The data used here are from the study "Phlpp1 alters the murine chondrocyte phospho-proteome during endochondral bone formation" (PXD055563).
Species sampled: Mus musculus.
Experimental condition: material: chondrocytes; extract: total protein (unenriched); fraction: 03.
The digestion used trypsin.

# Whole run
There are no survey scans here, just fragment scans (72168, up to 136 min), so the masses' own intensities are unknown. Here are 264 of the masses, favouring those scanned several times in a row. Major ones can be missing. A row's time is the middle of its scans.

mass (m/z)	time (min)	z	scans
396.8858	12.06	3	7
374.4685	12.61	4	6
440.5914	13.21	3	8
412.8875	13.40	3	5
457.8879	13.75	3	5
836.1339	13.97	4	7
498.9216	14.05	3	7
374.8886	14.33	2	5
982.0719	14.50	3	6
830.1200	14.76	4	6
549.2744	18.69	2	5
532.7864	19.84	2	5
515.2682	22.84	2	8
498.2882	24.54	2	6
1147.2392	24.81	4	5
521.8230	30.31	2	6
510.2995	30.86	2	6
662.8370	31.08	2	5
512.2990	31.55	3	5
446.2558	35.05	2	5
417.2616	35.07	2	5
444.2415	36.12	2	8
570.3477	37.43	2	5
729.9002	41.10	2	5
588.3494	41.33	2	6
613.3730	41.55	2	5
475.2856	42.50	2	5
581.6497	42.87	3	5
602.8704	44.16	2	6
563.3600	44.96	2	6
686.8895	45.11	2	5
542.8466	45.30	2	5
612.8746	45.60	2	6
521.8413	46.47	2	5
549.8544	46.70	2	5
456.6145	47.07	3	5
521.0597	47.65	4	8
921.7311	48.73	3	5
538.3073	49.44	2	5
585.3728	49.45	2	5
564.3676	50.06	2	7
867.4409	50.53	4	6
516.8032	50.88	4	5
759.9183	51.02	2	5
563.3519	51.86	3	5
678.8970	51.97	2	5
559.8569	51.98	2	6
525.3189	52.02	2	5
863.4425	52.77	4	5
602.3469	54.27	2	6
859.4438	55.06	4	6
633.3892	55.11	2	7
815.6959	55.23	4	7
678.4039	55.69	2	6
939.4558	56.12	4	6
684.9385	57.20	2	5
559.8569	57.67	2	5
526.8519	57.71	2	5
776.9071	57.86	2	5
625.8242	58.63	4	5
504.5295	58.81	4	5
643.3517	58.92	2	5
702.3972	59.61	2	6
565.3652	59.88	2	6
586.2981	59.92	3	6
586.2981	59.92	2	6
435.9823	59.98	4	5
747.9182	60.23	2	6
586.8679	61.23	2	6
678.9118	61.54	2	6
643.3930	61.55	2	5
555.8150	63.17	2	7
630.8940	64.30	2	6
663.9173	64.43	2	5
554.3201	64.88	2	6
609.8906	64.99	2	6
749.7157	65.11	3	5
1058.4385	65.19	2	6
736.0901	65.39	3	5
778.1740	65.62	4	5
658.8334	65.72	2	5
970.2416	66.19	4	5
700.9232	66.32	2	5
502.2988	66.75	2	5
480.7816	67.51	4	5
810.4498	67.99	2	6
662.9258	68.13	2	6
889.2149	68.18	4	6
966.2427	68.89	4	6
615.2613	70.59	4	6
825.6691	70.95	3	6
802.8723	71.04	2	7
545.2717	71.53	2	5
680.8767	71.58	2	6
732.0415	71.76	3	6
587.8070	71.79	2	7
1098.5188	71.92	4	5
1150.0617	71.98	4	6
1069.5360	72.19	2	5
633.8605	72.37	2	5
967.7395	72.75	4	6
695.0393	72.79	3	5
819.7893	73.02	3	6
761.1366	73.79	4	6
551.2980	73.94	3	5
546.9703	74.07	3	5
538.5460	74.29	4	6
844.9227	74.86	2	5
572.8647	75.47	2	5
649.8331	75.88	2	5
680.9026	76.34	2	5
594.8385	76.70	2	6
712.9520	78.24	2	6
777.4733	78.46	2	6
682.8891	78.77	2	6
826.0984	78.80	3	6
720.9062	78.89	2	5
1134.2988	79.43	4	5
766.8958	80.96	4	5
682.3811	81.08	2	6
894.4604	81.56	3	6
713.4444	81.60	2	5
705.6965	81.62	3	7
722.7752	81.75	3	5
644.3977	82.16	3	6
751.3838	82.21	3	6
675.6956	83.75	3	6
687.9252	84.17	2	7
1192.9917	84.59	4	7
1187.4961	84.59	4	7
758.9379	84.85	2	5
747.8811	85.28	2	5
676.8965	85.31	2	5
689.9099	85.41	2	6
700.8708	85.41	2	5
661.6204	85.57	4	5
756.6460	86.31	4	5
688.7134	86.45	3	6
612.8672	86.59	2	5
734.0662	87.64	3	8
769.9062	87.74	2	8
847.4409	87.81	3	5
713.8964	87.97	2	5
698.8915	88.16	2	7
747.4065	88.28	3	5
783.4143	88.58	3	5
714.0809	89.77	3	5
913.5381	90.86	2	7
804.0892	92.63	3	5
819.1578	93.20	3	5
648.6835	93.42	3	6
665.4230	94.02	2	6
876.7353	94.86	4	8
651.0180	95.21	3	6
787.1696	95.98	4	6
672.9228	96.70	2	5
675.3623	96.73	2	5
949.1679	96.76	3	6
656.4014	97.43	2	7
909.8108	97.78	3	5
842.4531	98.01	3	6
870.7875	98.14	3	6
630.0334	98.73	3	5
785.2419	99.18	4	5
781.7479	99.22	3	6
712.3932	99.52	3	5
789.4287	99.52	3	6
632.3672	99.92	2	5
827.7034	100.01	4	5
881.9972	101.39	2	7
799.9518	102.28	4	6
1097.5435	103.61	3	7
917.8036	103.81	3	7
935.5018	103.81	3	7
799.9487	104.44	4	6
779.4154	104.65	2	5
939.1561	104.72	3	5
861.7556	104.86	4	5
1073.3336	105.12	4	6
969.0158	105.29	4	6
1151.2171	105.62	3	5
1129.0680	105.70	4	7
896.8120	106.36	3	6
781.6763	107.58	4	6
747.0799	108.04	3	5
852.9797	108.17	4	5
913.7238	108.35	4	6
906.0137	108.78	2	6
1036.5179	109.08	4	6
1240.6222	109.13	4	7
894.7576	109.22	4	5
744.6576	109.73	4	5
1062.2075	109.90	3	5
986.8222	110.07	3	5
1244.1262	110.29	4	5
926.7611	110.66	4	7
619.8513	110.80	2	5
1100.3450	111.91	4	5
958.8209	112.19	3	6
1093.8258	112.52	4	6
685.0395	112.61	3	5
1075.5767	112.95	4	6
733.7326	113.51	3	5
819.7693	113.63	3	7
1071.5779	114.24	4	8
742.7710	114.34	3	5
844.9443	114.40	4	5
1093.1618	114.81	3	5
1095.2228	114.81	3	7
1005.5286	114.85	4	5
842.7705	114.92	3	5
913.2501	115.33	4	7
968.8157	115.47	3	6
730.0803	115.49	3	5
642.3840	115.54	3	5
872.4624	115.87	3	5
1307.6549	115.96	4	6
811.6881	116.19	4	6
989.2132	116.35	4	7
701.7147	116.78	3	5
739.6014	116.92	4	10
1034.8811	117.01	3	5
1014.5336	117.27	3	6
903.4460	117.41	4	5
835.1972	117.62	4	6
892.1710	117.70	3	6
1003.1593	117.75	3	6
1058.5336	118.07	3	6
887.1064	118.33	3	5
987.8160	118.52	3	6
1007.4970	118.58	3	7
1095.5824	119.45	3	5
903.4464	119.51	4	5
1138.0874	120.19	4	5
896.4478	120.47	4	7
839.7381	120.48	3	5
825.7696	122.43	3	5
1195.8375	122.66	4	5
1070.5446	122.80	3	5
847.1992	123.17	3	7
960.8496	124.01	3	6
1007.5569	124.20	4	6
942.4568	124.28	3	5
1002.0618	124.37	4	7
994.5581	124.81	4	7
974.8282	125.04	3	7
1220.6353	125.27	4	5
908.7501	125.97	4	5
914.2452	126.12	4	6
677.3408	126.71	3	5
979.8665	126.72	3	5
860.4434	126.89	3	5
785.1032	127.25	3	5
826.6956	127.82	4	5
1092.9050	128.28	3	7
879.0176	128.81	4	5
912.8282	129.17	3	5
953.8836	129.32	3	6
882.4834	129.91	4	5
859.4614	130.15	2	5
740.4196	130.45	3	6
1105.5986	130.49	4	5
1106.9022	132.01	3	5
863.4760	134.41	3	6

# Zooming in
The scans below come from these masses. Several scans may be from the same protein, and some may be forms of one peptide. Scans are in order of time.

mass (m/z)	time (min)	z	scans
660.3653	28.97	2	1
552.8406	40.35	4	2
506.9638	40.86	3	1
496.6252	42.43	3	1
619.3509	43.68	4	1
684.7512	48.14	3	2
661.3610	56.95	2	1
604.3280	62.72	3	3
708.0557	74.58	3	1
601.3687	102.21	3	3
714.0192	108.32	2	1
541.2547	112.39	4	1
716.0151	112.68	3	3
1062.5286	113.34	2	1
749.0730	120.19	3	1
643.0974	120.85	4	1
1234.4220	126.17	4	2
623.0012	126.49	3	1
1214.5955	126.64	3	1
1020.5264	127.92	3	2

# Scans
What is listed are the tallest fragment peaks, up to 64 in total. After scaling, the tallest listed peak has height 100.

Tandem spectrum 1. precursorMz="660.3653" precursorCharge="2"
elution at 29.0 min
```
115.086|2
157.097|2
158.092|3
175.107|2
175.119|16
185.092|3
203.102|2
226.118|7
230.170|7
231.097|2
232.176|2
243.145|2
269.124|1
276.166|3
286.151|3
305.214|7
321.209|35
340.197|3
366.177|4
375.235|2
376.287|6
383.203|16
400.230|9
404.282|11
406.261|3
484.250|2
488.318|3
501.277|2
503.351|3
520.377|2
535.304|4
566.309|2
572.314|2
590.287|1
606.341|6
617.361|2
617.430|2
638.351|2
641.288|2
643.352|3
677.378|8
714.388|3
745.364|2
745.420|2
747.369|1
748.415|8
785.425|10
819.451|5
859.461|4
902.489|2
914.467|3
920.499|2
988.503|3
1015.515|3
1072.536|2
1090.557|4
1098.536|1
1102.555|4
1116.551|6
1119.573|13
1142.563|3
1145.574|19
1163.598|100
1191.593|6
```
Fragment matches: y_1 +R 175.119, y_3 +PQ 400.230, y_4 +T 501.277, y_5 +A 572.314, y_6 +A 643.352, y_7 +A 714.388, y_8 +A 785.425, y_9 +E 914.467, b_1 +[TMTpro]-T 406.261, b_2 +E 535.304, b_3 +A 606.341, b_4 +A 677.378, b_5 +A 748.415, b_6 +A 819.451, b_7 +T 920.499, y_1-NH3 158.092, y_2-NH3 286.151, y_3-NH3 383.203, y_4-NH3 484.250, b_7-H2O 902.489, intact tag 305.214
Candidates, best first: {"[TMTpro]-TEAAAATPQR": "99%"}

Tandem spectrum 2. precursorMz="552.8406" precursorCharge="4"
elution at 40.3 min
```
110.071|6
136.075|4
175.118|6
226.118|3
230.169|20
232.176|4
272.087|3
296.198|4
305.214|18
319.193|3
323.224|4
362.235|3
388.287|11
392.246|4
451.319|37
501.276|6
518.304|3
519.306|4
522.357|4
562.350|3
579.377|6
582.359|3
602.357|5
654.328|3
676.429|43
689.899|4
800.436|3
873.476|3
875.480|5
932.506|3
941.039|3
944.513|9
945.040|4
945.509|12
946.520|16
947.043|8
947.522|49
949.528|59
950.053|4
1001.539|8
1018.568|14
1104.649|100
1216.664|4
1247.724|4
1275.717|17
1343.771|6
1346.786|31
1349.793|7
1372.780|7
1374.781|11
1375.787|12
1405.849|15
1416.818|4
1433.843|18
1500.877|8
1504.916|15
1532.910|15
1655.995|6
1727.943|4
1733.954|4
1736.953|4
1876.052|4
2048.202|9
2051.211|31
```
Fragment matches: y_1 +K[TMTpro] 451.319, y_2 +Q 579.377, y_3 +P 676.429, b_8 1001.539, b_8²⁺ 501.276, b_9 +K[TMTpro] 1433.843, b_10 +V 1532.910, y_2-NH3 562.350, b_3-NH3 602.357, b_9-NH3 1416.818, a_9 1405.849, a_10 1504.916, intact tag 305.214
Candidates, best first: {"[TMTpro]-RSAPGGGNK[TMTpro]VPQK[TMTpro]": "90%"}

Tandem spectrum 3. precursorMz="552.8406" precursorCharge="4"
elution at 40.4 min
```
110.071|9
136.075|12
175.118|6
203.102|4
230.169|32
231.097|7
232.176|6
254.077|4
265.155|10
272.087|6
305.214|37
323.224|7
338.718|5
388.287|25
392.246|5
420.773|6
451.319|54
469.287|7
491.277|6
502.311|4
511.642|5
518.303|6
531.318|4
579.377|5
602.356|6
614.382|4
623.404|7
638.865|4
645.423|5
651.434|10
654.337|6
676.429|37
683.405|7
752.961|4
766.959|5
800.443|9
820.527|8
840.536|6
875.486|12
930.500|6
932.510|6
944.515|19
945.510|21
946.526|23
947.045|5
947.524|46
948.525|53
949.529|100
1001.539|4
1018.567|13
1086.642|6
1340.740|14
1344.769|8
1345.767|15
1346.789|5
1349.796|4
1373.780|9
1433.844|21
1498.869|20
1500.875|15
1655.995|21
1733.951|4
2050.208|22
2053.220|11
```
Same precursor as scan 2 and at about the same time. The peaks in common include scan 2's b_8, b_9, y_1, y_2 and y_3.
Fragment matches: y_1 +K[TMTpro] 451.319, y_2 +Q 579.377, y_3 +P 676.429, y_3²⁺ 338.718, b_8 1001.539, b_9 +K[TMTpro] 1433.844, b_10²⁺ +V 766.959, b_10³⁺ 511.642, b_2-NH3 531.318, b_3-NH3 602.356, intact tag 305.214
Candidates, best first: {"[TMTpro]-RSAPGGGNK[TMTpro]VPQK[TMTpro]": "85%"}

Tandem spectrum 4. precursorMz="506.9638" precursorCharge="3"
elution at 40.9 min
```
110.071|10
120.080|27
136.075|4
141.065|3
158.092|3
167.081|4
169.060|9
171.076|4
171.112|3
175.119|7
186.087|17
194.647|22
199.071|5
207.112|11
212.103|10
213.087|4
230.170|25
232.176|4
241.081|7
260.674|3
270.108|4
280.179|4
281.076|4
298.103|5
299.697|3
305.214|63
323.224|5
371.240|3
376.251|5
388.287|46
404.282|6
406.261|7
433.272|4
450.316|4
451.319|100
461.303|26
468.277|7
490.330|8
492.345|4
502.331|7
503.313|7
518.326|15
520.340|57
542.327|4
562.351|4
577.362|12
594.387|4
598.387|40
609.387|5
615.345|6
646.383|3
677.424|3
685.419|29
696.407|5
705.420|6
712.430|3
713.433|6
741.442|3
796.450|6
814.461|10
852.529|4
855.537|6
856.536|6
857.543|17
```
Fragment matches: y_1 +K[TMTpro] 451.319, y_2 +F 598.387, y_2²⁺ 299.697, y_3 +S 685.419, y_4 +E 814.461, b_2 +SK[TMTpro] 520.340, b_2²⁺ 260.674, b_3 +G 577.362, b_4 +Q 705.420, y_4-H2O 796.450, b_2-H2O 502.331, b_2-NH3 503.313, b_3-H2O²⁺ 280.179, a_2 492.345, a_4 677.424, internal GQ-CO 158.092, internal GQ 186.087, internal K[TMTpro]G 490.330, imm F 120.080, intact tag 305.214
Candidates, best first: {"SK[TMTpro]GQESFK[TMTpro]": "99%"}

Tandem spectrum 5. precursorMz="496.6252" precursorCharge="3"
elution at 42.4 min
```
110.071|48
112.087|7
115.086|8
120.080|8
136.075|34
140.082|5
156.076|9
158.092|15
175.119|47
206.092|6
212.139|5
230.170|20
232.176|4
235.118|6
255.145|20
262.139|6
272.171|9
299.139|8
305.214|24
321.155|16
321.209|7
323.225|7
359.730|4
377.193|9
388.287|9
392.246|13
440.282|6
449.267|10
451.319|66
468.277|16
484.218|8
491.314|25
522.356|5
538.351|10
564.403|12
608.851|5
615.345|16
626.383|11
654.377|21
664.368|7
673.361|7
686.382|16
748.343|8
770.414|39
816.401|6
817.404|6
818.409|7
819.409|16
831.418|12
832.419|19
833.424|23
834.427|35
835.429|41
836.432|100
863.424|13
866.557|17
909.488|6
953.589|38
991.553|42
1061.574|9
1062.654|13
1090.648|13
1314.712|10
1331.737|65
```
Fragment matches: y_1 +R 175.119, y_2 +P 272.171, y_6 673.361, y_7 +P 770.414, b_2 +[TMTpro]-GS 449.267, b_4²⁺ +IR 359.730, b_9²⁺ 608.851, y_1-NH3 158.092, y_2-NH3 255.145, y_7-NH3²⁺ 377.193, y_8-NH3 909.488, imm R-NH3 112.087, intact tag 305.214
Candidates, best first: {"[TMTpro]-GSIRPSISNPR": "99%"}

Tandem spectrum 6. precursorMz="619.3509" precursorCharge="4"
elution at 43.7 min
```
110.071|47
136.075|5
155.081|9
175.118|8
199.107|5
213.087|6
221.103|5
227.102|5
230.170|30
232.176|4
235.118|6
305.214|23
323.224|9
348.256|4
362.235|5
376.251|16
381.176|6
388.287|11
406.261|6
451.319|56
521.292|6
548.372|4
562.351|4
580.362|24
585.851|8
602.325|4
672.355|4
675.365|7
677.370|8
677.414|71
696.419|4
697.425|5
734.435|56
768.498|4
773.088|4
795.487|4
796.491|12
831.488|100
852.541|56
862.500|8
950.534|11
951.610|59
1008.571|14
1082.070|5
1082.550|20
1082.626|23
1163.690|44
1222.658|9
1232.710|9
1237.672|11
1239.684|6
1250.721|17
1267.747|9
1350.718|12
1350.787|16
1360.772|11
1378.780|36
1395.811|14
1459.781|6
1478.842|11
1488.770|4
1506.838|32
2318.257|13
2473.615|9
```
Fragment matches: y_1 +K[TMTpro] 451.319, y_2 +E 580.362, y_3 +P 677.414, y_4 +G 734.435, y_5 +P 831.488, b_2 +[TMTpro]-K[TMTpro]D 852.541, b_3 +V 951.610, b_5 +PD 1163.690, b_6 +S 1250.721, b_7 +Q 1378.780, b_8 +Q 1506.838, b_13³⁺ 675.365, y_2-H2O 562.351, y_6-H2O 950.534, b_6-H2O 1232.710, b_7-H2O 1360.772, a_7 1350.787, a_8 1478.842, internal PG 155.081, internal PE-CO 199.107, internal PD 213.087, internal PE 227.102, internal HP 235.118, internal PGPE 381.176, imm H 110.071, intact tag 305.214
Candidates, best first: {"[TMTpro]-K[TMTpro]DVPDSQQHPGPEK[TMTpro]": "99%"}

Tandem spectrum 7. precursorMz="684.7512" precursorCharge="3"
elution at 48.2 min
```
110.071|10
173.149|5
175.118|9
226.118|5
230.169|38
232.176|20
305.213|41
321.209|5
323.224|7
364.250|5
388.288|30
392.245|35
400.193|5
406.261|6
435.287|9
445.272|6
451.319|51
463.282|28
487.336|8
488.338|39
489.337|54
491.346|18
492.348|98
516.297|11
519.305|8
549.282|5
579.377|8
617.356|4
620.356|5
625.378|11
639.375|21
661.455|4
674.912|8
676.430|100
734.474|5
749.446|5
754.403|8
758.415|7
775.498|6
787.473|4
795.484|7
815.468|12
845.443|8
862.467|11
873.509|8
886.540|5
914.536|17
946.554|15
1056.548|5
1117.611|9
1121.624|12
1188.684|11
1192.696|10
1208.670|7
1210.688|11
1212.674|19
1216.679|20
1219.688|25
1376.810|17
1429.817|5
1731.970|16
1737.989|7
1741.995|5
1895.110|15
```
Against scan 2, this peptide measures about 156.10 Da lighter. The peaks in common include scan 2's y_1, y_2 and y_3. Shifted by that mass: scan 2's b_8 to 845.443 (b_7 here), b_10 to 1376.810 (b_9 here).
Fragment matches: y_1 +K[TMTpro] 451.319, y_2 +Q 579.377, y_3 +P 676.430, y_4 +V 775.498, y_10²⁺ 795.484, b_1 +[TMTpro]-S 392.245, b_2 +A 463.282, b_4 +PG 617.356, b_7 +GGN 845.443, b_8²⁺ +K[TMTpro] 639.375, b_9 +V 1376.810, b_2-H2O 445.272, a_1 364.250, a_2 435.287, internal APG 226.118, internal PGGGNK[TMTpro] 815.468, intact tag 305.213
Candidates, best first: {"[TMTpro]-SAPGGGNK[TMTpro]VPQK[TMTpro]": "99%"}

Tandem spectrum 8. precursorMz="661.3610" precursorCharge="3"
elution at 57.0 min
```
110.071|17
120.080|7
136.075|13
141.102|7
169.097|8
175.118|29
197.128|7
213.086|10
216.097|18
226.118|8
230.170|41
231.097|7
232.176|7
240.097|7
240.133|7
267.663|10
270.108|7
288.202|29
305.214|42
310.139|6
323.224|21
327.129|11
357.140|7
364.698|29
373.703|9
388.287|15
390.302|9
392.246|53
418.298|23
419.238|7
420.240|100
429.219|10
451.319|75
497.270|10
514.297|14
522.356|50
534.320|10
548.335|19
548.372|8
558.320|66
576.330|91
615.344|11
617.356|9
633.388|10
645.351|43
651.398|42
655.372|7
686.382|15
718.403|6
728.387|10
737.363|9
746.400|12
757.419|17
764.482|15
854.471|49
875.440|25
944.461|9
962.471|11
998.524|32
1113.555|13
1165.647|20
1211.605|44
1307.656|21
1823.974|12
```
Fragment matches: y_1 +K[TMTpro] 451.319, y_2 +A 522.356, y_3 +E 651.398, y_4 +L 764.482, b_1 +[TMTpro]-D 420.240, b_3 +PQ 645.351, b_4 +T 746.400, b_5 +E 875.440, b_6 +S 962.471, y_3-H2O 633.388, b_4-H2O 728.387, b_6-H2O 944.461, a_1 392.246, a_3 617.356, a_4 718.403, intact tag 305.214
Candidates, best first: {"[TMTpro]-DPQTESQQLEAK[TMTpro]": "99%"}

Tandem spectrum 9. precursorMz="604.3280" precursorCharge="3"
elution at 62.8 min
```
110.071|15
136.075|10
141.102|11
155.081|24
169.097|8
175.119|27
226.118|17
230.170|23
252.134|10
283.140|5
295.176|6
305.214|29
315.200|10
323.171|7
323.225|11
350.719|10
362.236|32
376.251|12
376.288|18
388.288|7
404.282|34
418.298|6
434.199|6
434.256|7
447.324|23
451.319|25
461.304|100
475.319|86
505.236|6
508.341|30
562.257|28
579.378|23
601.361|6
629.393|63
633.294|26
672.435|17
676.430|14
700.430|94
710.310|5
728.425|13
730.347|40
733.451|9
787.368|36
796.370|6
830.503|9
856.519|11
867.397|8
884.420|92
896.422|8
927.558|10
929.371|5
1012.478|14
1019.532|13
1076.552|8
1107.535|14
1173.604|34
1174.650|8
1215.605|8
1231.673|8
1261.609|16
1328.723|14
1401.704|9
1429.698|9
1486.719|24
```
Fragment matches: y_1 +R 175.119, y_4 +SGD 434.199, y_5 +A 505.236, y_6 +G 562.257, y_7 +A 633.294, y_8 +P 730.347, y_9 +G 787.368, y_10 +P 884.420, y_12 +GA 1012.478, b_1 +[TMTpro]-G 362.236, b_2 +I 475.319, b_4 +PG 629.393, b_5 +A 700.430, b_7 +VG 856.519, b_8 +A 927.558, y_10-NH3 867.397, a_2 447.324, a_5 672.435, internal AP-CO 141.102, internal PG 155.081, internal AP 169.097, internal PGA 226.118, internal PGP 252.134, internal GAPG 283.140, internal APGP 323.171, intact tag 305.214
Candidates, best first: {"[TMTpro]-GIPGAVGAPGPAGASGDR": "99%"}

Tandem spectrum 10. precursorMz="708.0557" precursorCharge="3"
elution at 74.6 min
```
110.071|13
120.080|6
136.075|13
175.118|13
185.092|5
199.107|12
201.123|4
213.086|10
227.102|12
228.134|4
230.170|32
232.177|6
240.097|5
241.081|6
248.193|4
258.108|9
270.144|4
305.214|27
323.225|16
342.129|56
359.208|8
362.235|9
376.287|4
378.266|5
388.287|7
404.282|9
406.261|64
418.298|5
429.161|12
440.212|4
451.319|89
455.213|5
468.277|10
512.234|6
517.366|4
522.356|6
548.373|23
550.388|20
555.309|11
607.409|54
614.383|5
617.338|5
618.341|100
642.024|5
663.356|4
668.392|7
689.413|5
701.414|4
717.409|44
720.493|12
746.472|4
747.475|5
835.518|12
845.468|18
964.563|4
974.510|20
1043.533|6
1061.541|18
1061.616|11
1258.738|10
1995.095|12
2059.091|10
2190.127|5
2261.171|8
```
Fragment matches: y_1 +K[TMTpro] 451.319, y_2 +V 550.388, y_3 +G 607.409, y_4 +L 720.493, y_5 +D 835.518, y_6 +E 964.563, y_7 +P 1061.616, b_1 +[TMTpro]-T 406.261, b_3 +PD 618.341, b_4 +V 717.409, b_5 +Q 845.468, b_6 +E 974.510, b_7 +S 1061.541, b_7-H2O 1043.533, a_1 378.266, a_4 689.413, internal SP 185.092, internal PE-CO 199.107, internal PD 213.086, internal PE 227.102, internal VQ 228.134, internal QE-H2O 240.097, internal QE 258.108, internal PED 342.129, internal SPED 429.161, internal PDVQ 440.212, internal PEDL 455.213, internal PEDLG 512.234, intact tag 305.214
Candidates, best first: {"[TMTpro]-TPDVQESPEDLGVK[TMTpro]": "99%"}

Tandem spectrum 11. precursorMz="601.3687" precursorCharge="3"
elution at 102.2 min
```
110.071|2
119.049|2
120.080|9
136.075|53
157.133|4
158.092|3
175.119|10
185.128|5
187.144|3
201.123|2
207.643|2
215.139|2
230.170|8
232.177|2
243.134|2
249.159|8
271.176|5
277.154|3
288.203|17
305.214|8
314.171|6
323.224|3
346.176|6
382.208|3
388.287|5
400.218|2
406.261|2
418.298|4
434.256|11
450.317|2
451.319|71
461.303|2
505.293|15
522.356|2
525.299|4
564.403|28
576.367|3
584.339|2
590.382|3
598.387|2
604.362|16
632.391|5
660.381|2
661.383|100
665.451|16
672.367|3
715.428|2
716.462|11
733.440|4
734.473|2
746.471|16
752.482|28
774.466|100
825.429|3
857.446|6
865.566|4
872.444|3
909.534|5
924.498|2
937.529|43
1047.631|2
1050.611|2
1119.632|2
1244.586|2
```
Fragment matches: y_1 +K[TMTpro] 451.319, y_2 +L 564.403, y_3 +T 665.451, y_4 +S 752.482, y_5 +I 865.566, b_1 +[TMTpro]-E 434.256, b_2 +A 505.293, b_3 +V 604.362, b_4 +G 661.383, b_5 +I 774.466, b_6 +Y 937.529, b_7 +I 1050.611, y_4-H2O 734.473, b_8-H2O 1119.632, a_1 406.261, a_3 576.367, a_5 746.471, a_6 909.534, internal TL-CO 187.144, internal IS 201.123, internal TL 215.139, internal IY-CO 249.159, internal IY 277.154, imm Y 136.075, intact tag 305.214
Candidates, best first: {"[TMTpro]-EAVGIYISTLK[TMTpro]": "99%"}

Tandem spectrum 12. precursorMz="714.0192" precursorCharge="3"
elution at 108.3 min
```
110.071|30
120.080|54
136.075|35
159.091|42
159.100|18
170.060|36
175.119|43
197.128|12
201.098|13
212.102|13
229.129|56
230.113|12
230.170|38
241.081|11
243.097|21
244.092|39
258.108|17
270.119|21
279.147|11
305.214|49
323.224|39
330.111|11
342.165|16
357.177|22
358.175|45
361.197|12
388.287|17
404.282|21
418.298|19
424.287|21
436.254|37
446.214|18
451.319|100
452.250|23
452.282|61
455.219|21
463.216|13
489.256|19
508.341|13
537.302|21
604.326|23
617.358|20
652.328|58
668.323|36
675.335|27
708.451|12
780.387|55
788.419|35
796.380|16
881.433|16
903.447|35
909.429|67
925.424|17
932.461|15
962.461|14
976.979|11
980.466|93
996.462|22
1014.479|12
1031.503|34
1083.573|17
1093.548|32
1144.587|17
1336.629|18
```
Fragment matches: y_1 +R 175.119, y_2 +W 361.197, y_3 +Q 489.256, y_4 +W 675.335, y_5 +L 788.419, y_6 +D 903.447, y_7 +Q 1031.503, y_8 +I 1144.587, b_1 +[TMTpro]-M[Oxidation] 452.250, b_3 +TD 668.323, b_4 +Q 796.380, b_5 +E 925.424, b_6 +A 996.462, y_7-NH3 1014.479, b_3-CH4SO 604.326, b_6-CH4SO 932.461, internal IQD 357.177, imm W 159.091, intact tag 305.214
Candidates, best first: {"[TMTpro]-M[Oxidation]TDQEAIQDLWQWR": "99%"}

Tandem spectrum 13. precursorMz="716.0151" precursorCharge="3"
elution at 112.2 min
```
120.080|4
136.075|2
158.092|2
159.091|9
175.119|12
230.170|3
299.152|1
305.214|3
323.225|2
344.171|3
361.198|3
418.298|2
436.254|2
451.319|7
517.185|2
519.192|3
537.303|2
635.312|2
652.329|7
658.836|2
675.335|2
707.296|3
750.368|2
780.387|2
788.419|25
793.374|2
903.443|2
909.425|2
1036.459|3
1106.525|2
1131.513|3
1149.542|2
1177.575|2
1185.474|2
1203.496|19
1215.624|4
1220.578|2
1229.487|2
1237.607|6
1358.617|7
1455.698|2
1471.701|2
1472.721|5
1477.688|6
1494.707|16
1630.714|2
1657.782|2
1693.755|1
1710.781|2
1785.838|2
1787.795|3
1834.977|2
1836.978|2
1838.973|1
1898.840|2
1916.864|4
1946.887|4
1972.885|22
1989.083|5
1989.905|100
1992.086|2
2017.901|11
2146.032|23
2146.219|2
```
Compared with scan 12, this peptide measures about 5.99 Da heavier. The peaks in common include that scan's y_1, y_2, y_4, y_5 and y_6.
Fragment matches: y_1 +R 175.119, y_2 +W 361.198, y_4 +WQ 675.335, y_5 +L 788.419, y_6 +D 903.443, y_9 +AIQ 1215.624, y_11 +QE[Cation:Na] 1494.707, y_13 +TD 1710.781, b_1 +[TMTpro]-M 436.254, b_2 +T 537.303, b_3 +D 652.329, b_4 +Q 780.387, b_9 1358.617, b_10 +L 1471.701, b_11 +W 1657.782, b_12 +Q 1785.838, y_1-NH3 158.092, y_2-NH3 344.171, y_11-NH3 1477.688, y_13-NH3 1693.755, prec 2146.032, imm W 159.091, intact tag 305.214
Candidates, best first: {"[TMTpro]-MTDQEAIQDLWQWR with a sodium ion in place of a proton (+21.982 Da) (unlocalised)": "90%"}

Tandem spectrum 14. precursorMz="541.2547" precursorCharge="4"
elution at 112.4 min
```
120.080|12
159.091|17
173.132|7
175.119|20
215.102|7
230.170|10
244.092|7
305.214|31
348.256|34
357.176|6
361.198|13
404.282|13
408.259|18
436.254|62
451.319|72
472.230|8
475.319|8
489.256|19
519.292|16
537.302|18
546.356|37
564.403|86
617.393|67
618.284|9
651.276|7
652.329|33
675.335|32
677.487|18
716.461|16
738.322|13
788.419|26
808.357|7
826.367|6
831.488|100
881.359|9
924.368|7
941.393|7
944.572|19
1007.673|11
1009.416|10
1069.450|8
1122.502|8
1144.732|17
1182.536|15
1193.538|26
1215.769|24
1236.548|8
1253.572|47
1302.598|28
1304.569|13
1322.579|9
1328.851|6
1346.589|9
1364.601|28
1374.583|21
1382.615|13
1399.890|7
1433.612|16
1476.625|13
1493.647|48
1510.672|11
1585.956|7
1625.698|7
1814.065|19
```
Against scan 13, this peptide measures about 15.97 Da heavier. Recurring here: that scan's b_1, b_2, b_3, y_1, y_2, y_4 and y_5. Moved by the same mass: scan 13's b_9 to 1374.583, y_11 to 1510.672.
Fragment matches: y_1 +R 175.119, y_2 +W 361.198, y_3 +Q 489.256, y_4 +W 675.335, y_5 +L 788.419, y_6 +D[Cation:Ca] 941.393, y_7 +Q 1069.450, y_8 +I 1182.536, y_9 +A 1253.572, y_10 +E 1382.615, y_11 +Q 1510.672, y_12 +D 1625.698, b_1 +[TMTpro]-M 436.254, b_2 +T 537.302, b_3 +D 652.329, b_9 1374.583, y_3-NH3 472.230, y_6-NH3 924.368, y_9-NH3 1236.548, y_9-H2O²⁺ 618.284, y_10-H2O 1364.601, y_11-NH3 1493.647, b_2-H2O 519.292, a_1 408.259, a_9 1346.589, imm W 159.091, intact tag 305.214
Candidates, best first: {"[TMTpro]-MTDQEAIQDLWQWR and a calcium ion in place of two protons (+37.947 Da), position not fixed by the fragments": "90%"}

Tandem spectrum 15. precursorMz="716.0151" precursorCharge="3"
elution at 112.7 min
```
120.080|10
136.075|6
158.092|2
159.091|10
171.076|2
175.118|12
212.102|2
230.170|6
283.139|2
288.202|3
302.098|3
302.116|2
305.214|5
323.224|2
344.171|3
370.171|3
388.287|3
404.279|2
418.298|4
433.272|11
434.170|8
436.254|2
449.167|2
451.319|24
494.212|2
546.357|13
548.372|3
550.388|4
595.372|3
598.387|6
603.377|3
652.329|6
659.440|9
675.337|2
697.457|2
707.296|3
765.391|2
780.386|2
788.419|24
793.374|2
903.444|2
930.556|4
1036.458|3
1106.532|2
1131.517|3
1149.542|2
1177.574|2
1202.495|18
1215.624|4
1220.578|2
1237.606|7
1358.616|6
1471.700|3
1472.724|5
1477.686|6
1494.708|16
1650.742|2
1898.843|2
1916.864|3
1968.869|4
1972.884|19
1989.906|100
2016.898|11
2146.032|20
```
The same precursor as scan 13 and at about the same time. A modification may sit on another residue here, which would move the fragments between the two sites. The peaks in common include that scan's b_3, b_4, b_9, b_10, y_1, y_4, y_5 and y_11.
Fragment matches: y_1 +R 175.118, y_4 +WQW 675.337, y_5 +L 788.419, y_9 1237.606, y_11 +QE 1494.708, b_1 +[TMTpro]-M 436.254, b_3 +TD 652.329, b_4 +Q 780.386, b_9 1358.616, b_10 +L 1471.700, y_1-NH3 158.092, y_2-NH3 344.171, y_7-NH3 1036.458, y_8-NH3 1149.542, y_9-NH3 1220.578, y_11-NH3 1477.686, prec 2146.032, imm W 159.091, intact tag 305.214
Candidates, best first: {"[TMTpro]-MTDQEAIQDLWQWR with a sodium ion in place of a proton (+21.982 Da) (unlocalised)": "90%"}

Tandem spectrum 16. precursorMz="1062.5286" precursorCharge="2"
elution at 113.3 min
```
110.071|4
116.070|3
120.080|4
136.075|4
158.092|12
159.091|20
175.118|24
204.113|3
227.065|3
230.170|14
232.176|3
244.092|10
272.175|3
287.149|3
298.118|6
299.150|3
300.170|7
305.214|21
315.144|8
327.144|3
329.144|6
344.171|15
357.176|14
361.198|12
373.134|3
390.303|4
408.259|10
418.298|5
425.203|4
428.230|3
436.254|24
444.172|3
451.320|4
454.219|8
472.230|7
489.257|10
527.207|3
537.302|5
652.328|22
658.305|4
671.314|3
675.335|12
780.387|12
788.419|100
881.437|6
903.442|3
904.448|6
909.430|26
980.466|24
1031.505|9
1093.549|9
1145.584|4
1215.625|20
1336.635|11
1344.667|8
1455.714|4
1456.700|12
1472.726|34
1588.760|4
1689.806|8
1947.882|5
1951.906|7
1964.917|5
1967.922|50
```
Against scan 12, this peptide measures about 15.99 Da lighter. Shared peaks include that scan's y_1, y_2, y_3, y_4, y_5, y_6 and y_7. Moved by the same mass: scan 12's b_1 to 436.254, b_3 to 652.328, b_4 to 780.387, b_5 to 909.430, b_6 to 980.466.
Fragment matches: y_1 +R 175.118, y_2 +W 361.198, y_3 +Q 489.257, y_4 +W 675.335, y_5 +L 788.419, y_6 +D 903.442, y_7 +Q 1031.505, y_9 +AI 1215.625, y_10 +E 1344.667, y_11 +Q 1472.726, b_1 +[TMTpro]-M 436.254, b_2 +T 537.302, b_3 +D 652.328, b_4 +Q 780.387, b_5 +E 909.430, b_6 +A 980.466, b_7 +I 1093.549, b_9 +QD 1336.635, y_1-NH3 158.092, y_2-NH3 344.171, y_3-NH3 472.230, y_4-NH3 658.305, a_1 408.259, a_5 881.437, internal DQ 244.092, internal LW-CO 272.175, internal WQ-CO 287.149, internal LW 300.170, internal WQ 315.144, internal QEA 329.144, internal IQD 357.176, internal DQE 373.134, internal LWQ 428.230, internal DQEA 444.172, imm W 159.091, intact tag 305.214
Candidates, best first: {"[TMTpro]-MTDQEAIQDLWQWR": "99%"}

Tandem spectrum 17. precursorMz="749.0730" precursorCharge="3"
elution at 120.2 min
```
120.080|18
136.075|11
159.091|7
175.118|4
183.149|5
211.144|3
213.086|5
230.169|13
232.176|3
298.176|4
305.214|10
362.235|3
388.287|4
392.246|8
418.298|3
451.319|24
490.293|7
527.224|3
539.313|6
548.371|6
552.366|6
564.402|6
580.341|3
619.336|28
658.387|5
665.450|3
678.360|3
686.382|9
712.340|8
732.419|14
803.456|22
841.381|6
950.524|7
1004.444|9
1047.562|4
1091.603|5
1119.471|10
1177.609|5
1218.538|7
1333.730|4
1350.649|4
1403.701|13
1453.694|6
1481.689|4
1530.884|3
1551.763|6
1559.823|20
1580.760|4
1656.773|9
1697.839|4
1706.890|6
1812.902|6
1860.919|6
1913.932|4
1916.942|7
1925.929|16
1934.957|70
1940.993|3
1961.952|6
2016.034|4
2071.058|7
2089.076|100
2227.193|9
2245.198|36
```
Fragment matches: y_1 +K[TMTpro] 451.319, y_2 +T 552.366, y_3 +L 665.450, y_9 1333.730, y_11 +PE 1559.823, y_12 +F 1706.890, b_1 +[TMTpro]-S 392.246, b_2 +F 539.313, b_3 +F 686.382, b_9 1350.649, b_10 +M 1481.689, b_11 +V 1580.760, a_3 658.387, a_10 1453.694, prec 2245.198, imm F 120.080, intact tag 305.214
Candidates, best first: {"[TMTpro]-SFFPEEISSMVLTK[TMTpro] + a sodium ion in place of a proton (+21.982 Da) (site open)": "90%"}

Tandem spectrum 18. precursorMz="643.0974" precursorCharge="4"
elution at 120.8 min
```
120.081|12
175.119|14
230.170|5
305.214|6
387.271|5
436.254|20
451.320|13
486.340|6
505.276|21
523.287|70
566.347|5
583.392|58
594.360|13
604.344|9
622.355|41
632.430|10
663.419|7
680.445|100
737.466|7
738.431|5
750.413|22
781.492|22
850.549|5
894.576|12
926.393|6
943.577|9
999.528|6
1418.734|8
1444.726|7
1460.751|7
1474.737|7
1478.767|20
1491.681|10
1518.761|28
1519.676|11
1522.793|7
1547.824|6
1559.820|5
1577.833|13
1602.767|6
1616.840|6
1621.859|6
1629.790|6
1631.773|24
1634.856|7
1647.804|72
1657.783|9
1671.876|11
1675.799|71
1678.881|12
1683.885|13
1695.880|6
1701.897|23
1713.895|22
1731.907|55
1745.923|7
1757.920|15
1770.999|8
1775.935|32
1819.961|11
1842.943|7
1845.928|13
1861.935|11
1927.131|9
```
Fragment matches: y_1 +R 175.119, y_3 +VL 387.271, y_4 +V 486.340, y_5 +P 583.392, y_6 +P 680.445, y_7 +T 781.492, y_8 +I 894.576, y_14 1522.793, y_15 +V 1621.859, y_17 +PT 1819.961, b_1 +[TMTpro]-M 436.254, b_2 +S 523.287, b_3 +V 622.355, b_4 +Q 750.413, b_13 1675.799, y_6-NH3 663.419, y_13-NH3 1418.734, b_2-H2O 505.276, b_3-H2O 604.344, b_13-H2O 1657.783, a_3 594.360, a_13 1647.804, imm F 120.081, intact tag 305.214
Candidates, best first: {"[TMTpro]-MSVQPTVSLGGFEITPPVVLR, carrying a calcium ion in place of two protons (+37.947 Da) at an undetermined site": "90%"}

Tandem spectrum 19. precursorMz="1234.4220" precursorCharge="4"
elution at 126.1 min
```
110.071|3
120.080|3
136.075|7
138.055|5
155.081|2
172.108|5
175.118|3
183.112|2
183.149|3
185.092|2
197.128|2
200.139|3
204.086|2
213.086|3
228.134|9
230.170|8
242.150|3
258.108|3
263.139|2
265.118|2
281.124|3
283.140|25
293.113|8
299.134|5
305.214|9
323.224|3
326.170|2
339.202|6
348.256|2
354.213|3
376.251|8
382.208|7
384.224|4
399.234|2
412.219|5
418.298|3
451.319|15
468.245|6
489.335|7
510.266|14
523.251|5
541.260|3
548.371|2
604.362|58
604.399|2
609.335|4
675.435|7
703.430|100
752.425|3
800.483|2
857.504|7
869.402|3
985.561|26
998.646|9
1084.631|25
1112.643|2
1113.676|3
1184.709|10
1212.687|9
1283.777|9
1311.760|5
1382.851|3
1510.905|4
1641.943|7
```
Fragment matches: y_1 +K[TMTpro] 451.319, y_3 +K[TMTpro]D 998.646, y_4 +D 1113.676, y_5 +A 1184.709, y_6 +V 1283.777, y_7 +V 1382.851, y_9 +GA 1510.905, y_10 +M 1641.943, b_1 +[TMTpro]-A 376.251, b_2 +I 489.335, b_3 +D 604.362, b_4 +V 703.430, b_5 +P 800.483, b_6 +G 857.504, b_7 +Q 985.561, b_8 +V 1084.631, b_9 +Q 1212.687, b_10 +V 1311.760, a_1 348.256, a_4 675.435, internal PG 155.081, internal PS 185.092, internal VP 197.128, internal QV-CO 200.139, internal QV 228.134, internal LQ 242.150, internal EQ 258.108, internal VY 263.139, internal YE-CO 265.118, internal PSN-H2O 281.124, internal PGQ 283.140, internal YE 293.113, internal PSN 299.134, internal LQP 339.202, internal VPGQ 382.208, internal PSNL 412.219, internal ELQP 468.245, internal PGQVQ 510.266, internal PSNLE 541.260, internal PGQVQV 609.335, imm Y 136.075, intact tag 305.214
Candidates, best first: {"[TMTpro]-AIDVPGQVQVYELQPSNLEAEQPLQEIMGAVVADK[TMTpro]DK[TMTpro]": "99%"}

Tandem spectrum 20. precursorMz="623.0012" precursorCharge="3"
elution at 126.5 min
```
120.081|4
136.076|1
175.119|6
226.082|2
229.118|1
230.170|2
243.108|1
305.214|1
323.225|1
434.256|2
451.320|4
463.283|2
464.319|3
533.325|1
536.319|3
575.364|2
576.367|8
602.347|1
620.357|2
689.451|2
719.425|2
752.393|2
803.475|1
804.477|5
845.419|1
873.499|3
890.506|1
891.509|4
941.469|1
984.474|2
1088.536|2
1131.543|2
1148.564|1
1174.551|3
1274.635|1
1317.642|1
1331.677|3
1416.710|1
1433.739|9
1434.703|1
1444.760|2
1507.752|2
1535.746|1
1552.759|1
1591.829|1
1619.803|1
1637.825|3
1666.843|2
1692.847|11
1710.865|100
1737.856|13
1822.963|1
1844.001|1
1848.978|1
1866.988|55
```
Fragment matches: y_1 +R 175.119, y_4 +LFT 536.319, y_10 1148.564, y_13 +VSV 1433.739, b_1 +[TMTpro]-E 434.256, b_2 +V 533.325, b_3 +S 620.357, b_4 +V 719.425, b_10 1331.677, b_11 +L 1444.760, b_12 +F 1591.829, y_9-NH3 984.474, y_10-NH3 1131.543, y_12-NH3 1317.642, y_13-NH3 1416.710, b_3-H2O 602.347, prec 1866.988, imm F 120.081, intact tag 305.214
Candidates, best first: {"[TMTpro]-EVSVFGAVSELFTR with a sodium ion in place of a proton (+21.982 Da); the site is not settled": "90%"}

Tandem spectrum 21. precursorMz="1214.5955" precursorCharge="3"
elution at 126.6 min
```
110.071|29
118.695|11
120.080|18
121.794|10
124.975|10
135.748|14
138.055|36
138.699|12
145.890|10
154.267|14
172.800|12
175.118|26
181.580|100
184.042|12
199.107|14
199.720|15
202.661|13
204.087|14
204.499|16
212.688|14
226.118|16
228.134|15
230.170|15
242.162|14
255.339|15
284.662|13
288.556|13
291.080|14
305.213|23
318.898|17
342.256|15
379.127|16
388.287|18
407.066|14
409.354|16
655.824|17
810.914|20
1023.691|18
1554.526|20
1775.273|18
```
Fragment matches: no ion series assigned
Candidates, best first: not identified

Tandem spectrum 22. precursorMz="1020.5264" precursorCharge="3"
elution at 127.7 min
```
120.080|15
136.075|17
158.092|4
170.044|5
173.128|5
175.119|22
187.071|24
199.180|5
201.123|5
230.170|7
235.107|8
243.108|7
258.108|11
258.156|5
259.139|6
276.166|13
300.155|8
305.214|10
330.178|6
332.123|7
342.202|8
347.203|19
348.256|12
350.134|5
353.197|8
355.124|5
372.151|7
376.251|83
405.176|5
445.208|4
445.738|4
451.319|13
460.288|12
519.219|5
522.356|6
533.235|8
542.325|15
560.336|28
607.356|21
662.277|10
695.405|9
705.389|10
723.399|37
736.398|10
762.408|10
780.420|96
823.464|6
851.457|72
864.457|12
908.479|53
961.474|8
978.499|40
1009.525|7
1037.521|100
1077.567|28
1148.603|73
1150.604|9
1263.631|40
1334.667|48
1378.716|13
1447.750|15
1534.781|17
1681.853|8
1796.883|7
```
Fragment matches: y_1 +R 175.119, y_2 +T 276.166, y_3 +A 347.203, y_4 +L 460.288, y_5 +F 607.356, y_6 +E 736.398, y_7 +Q 864.457, y_8 +N 978.499, y_9 +V 1077.567, y_10 +A 1148.603, y_11 +D 1263.631, y_12 +A 1334.667, y_13 +L 1447.750, y_14 +S 1534.781, y_15 +F 1681.853, y_16 +D 1796.883, b_1 +[TMTpro]-A 376.251, b_3 +PS 560.336, b_4 +Y 723.399, b_5 +G 780.420, b_6 +A 851.457, b_7 +G 908.479, b_8 +E 1037.521, b_9 +L 1150.604, b_11 +LD 1378.716, y_1-NH3 158.092, y_2-H2O 258.156, y_2-NH3 259.139, y_3-NH3 330.178, y_8-NH3 961.474, b_3-H2O 542.325, b_4-H2O 705.389, b_5-H2O 762.408, a_1 348.256, a_4 695.405, a_6 823.464, a_8 1009.525, internal SL-CO 173.128, internal GE 187.071, internal SL 201.123, internal FS 235.107, internal NQ 243.108, internal QE 258.108, internal GEL 300.155, internal DFS-H2O 332.123, internal LLD 342.202, internal DFS 350.134, internal NQE 372.151, internal QEF 405.176, internal NQEF 519.219, internal PSYGAG 533.235, imm F 120.080, imm Y 136.075, intact tag 305.214
Candidates, best first: {"[TMTpro]-APSYGAGELLDFSLADAVNQEFLATR": "99%"}

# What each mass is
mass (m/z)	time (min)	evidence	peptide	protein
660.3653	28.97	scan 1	[TMTpro]-TEAAAATPQR	Bag3
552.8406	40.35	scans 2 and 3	[TMTpro]-RSAPGGGNK[TMTpro]VPQK[TMTpro]	Npm1
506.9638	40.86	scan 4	SK[TMTpro]GQESFK[TMTpro]	Npm1
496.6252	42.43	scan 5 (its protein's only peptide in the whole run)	[TMTpro]-GSIRPSISNPR	Golga1 (rests on one peptide)
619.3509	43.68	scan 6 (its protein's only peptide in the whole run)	[TMTpro]-K[TMTpro]DVPDSQQHPGPEK[TMTpro]	Brd4 (rests on one peptide)
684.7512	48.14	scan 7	[TMTpro]-SAPGGGNK[TMTpro]VPQK[TMTpro]	Npm1
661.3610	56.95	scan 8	[TMTpro]-DPQTESQQLEAK[TMTpro]	Bag3
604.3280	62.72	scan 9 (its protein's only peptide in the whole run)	[TMTpro]-GIPGAVGAPGPAGASGDR	Col1a2 (rests on one peptide)
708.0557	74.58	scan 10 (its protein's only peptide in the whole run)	[TMTpro]-TPDVQESPEDLGVK[TMTpro]	Usp16 (rests on one peptide)
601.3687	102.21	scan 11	[TMTpro]-EAVGIYISTLK[TMTpro]	Ahsa1
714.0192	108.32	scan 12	[TMTpro]-M[Oxidation]TDQEAIQDLWQWR	Npm1
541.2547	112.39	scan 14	[TMTpro]-MTDQEAIQDLWQWR + a calcium ion in place of two protons (+37.947 Da) (site open)	Npm1
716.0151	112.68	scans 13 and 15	[TMTpro]-MTDQEAIQDLWQWR plus a sodium ion in place of a proton (+21.982 Da), site not determined	Npm1
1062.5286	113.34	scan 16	[TMTpro]-MTDQEAIQDLWQWR	Npm1
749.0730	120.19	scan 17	[TMTpro]-SFFPEEISSMVLTK[TMTpro] plus a sodium ion in place of a proton (+21.982 Da), site not determined	Hspa1a (or a close relative)
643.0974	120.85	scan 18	[TMTpro]-MSVQPTVSLGGFEITPPVVLR with a calcium ion in place of two protons (+37.947 Da); the site is not settled	Npm1
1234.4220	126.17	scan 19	[TMTpro]-AIDVPGQVQVYELQPSNLEAEQPLQEIMGAVVADK[TMTpro]DK[TMTpro]	Bag3
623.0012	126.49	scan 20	[TMTpro]-EVSVFGAVSELFTR plus a sodium ion in place of a proton (+21.982 Da), site not determined	Hmgcl
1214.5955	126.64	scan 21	unlabelled	-
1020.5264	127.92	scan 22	[TMTpro]-APSYGAGELLDFSLADAVNQEFLATR	Des

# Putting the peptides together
- Scans 1, 8 and 19: 3 peptides of BAG family molecular chaperone regulator 3 (Bag3, Q9JLV1). These scans cover residues 126-135, 503-539 and 546-557 of its 577 residues.
- Scans 2, 3, 4, 7, 12, 13, 14, 15, 16 and 18: 5 peptides of Nucleophosmin (Npm1, Q61937). These scans cover residues 81-101, 142-154, 220-227 and 276-289 of its 292 residues.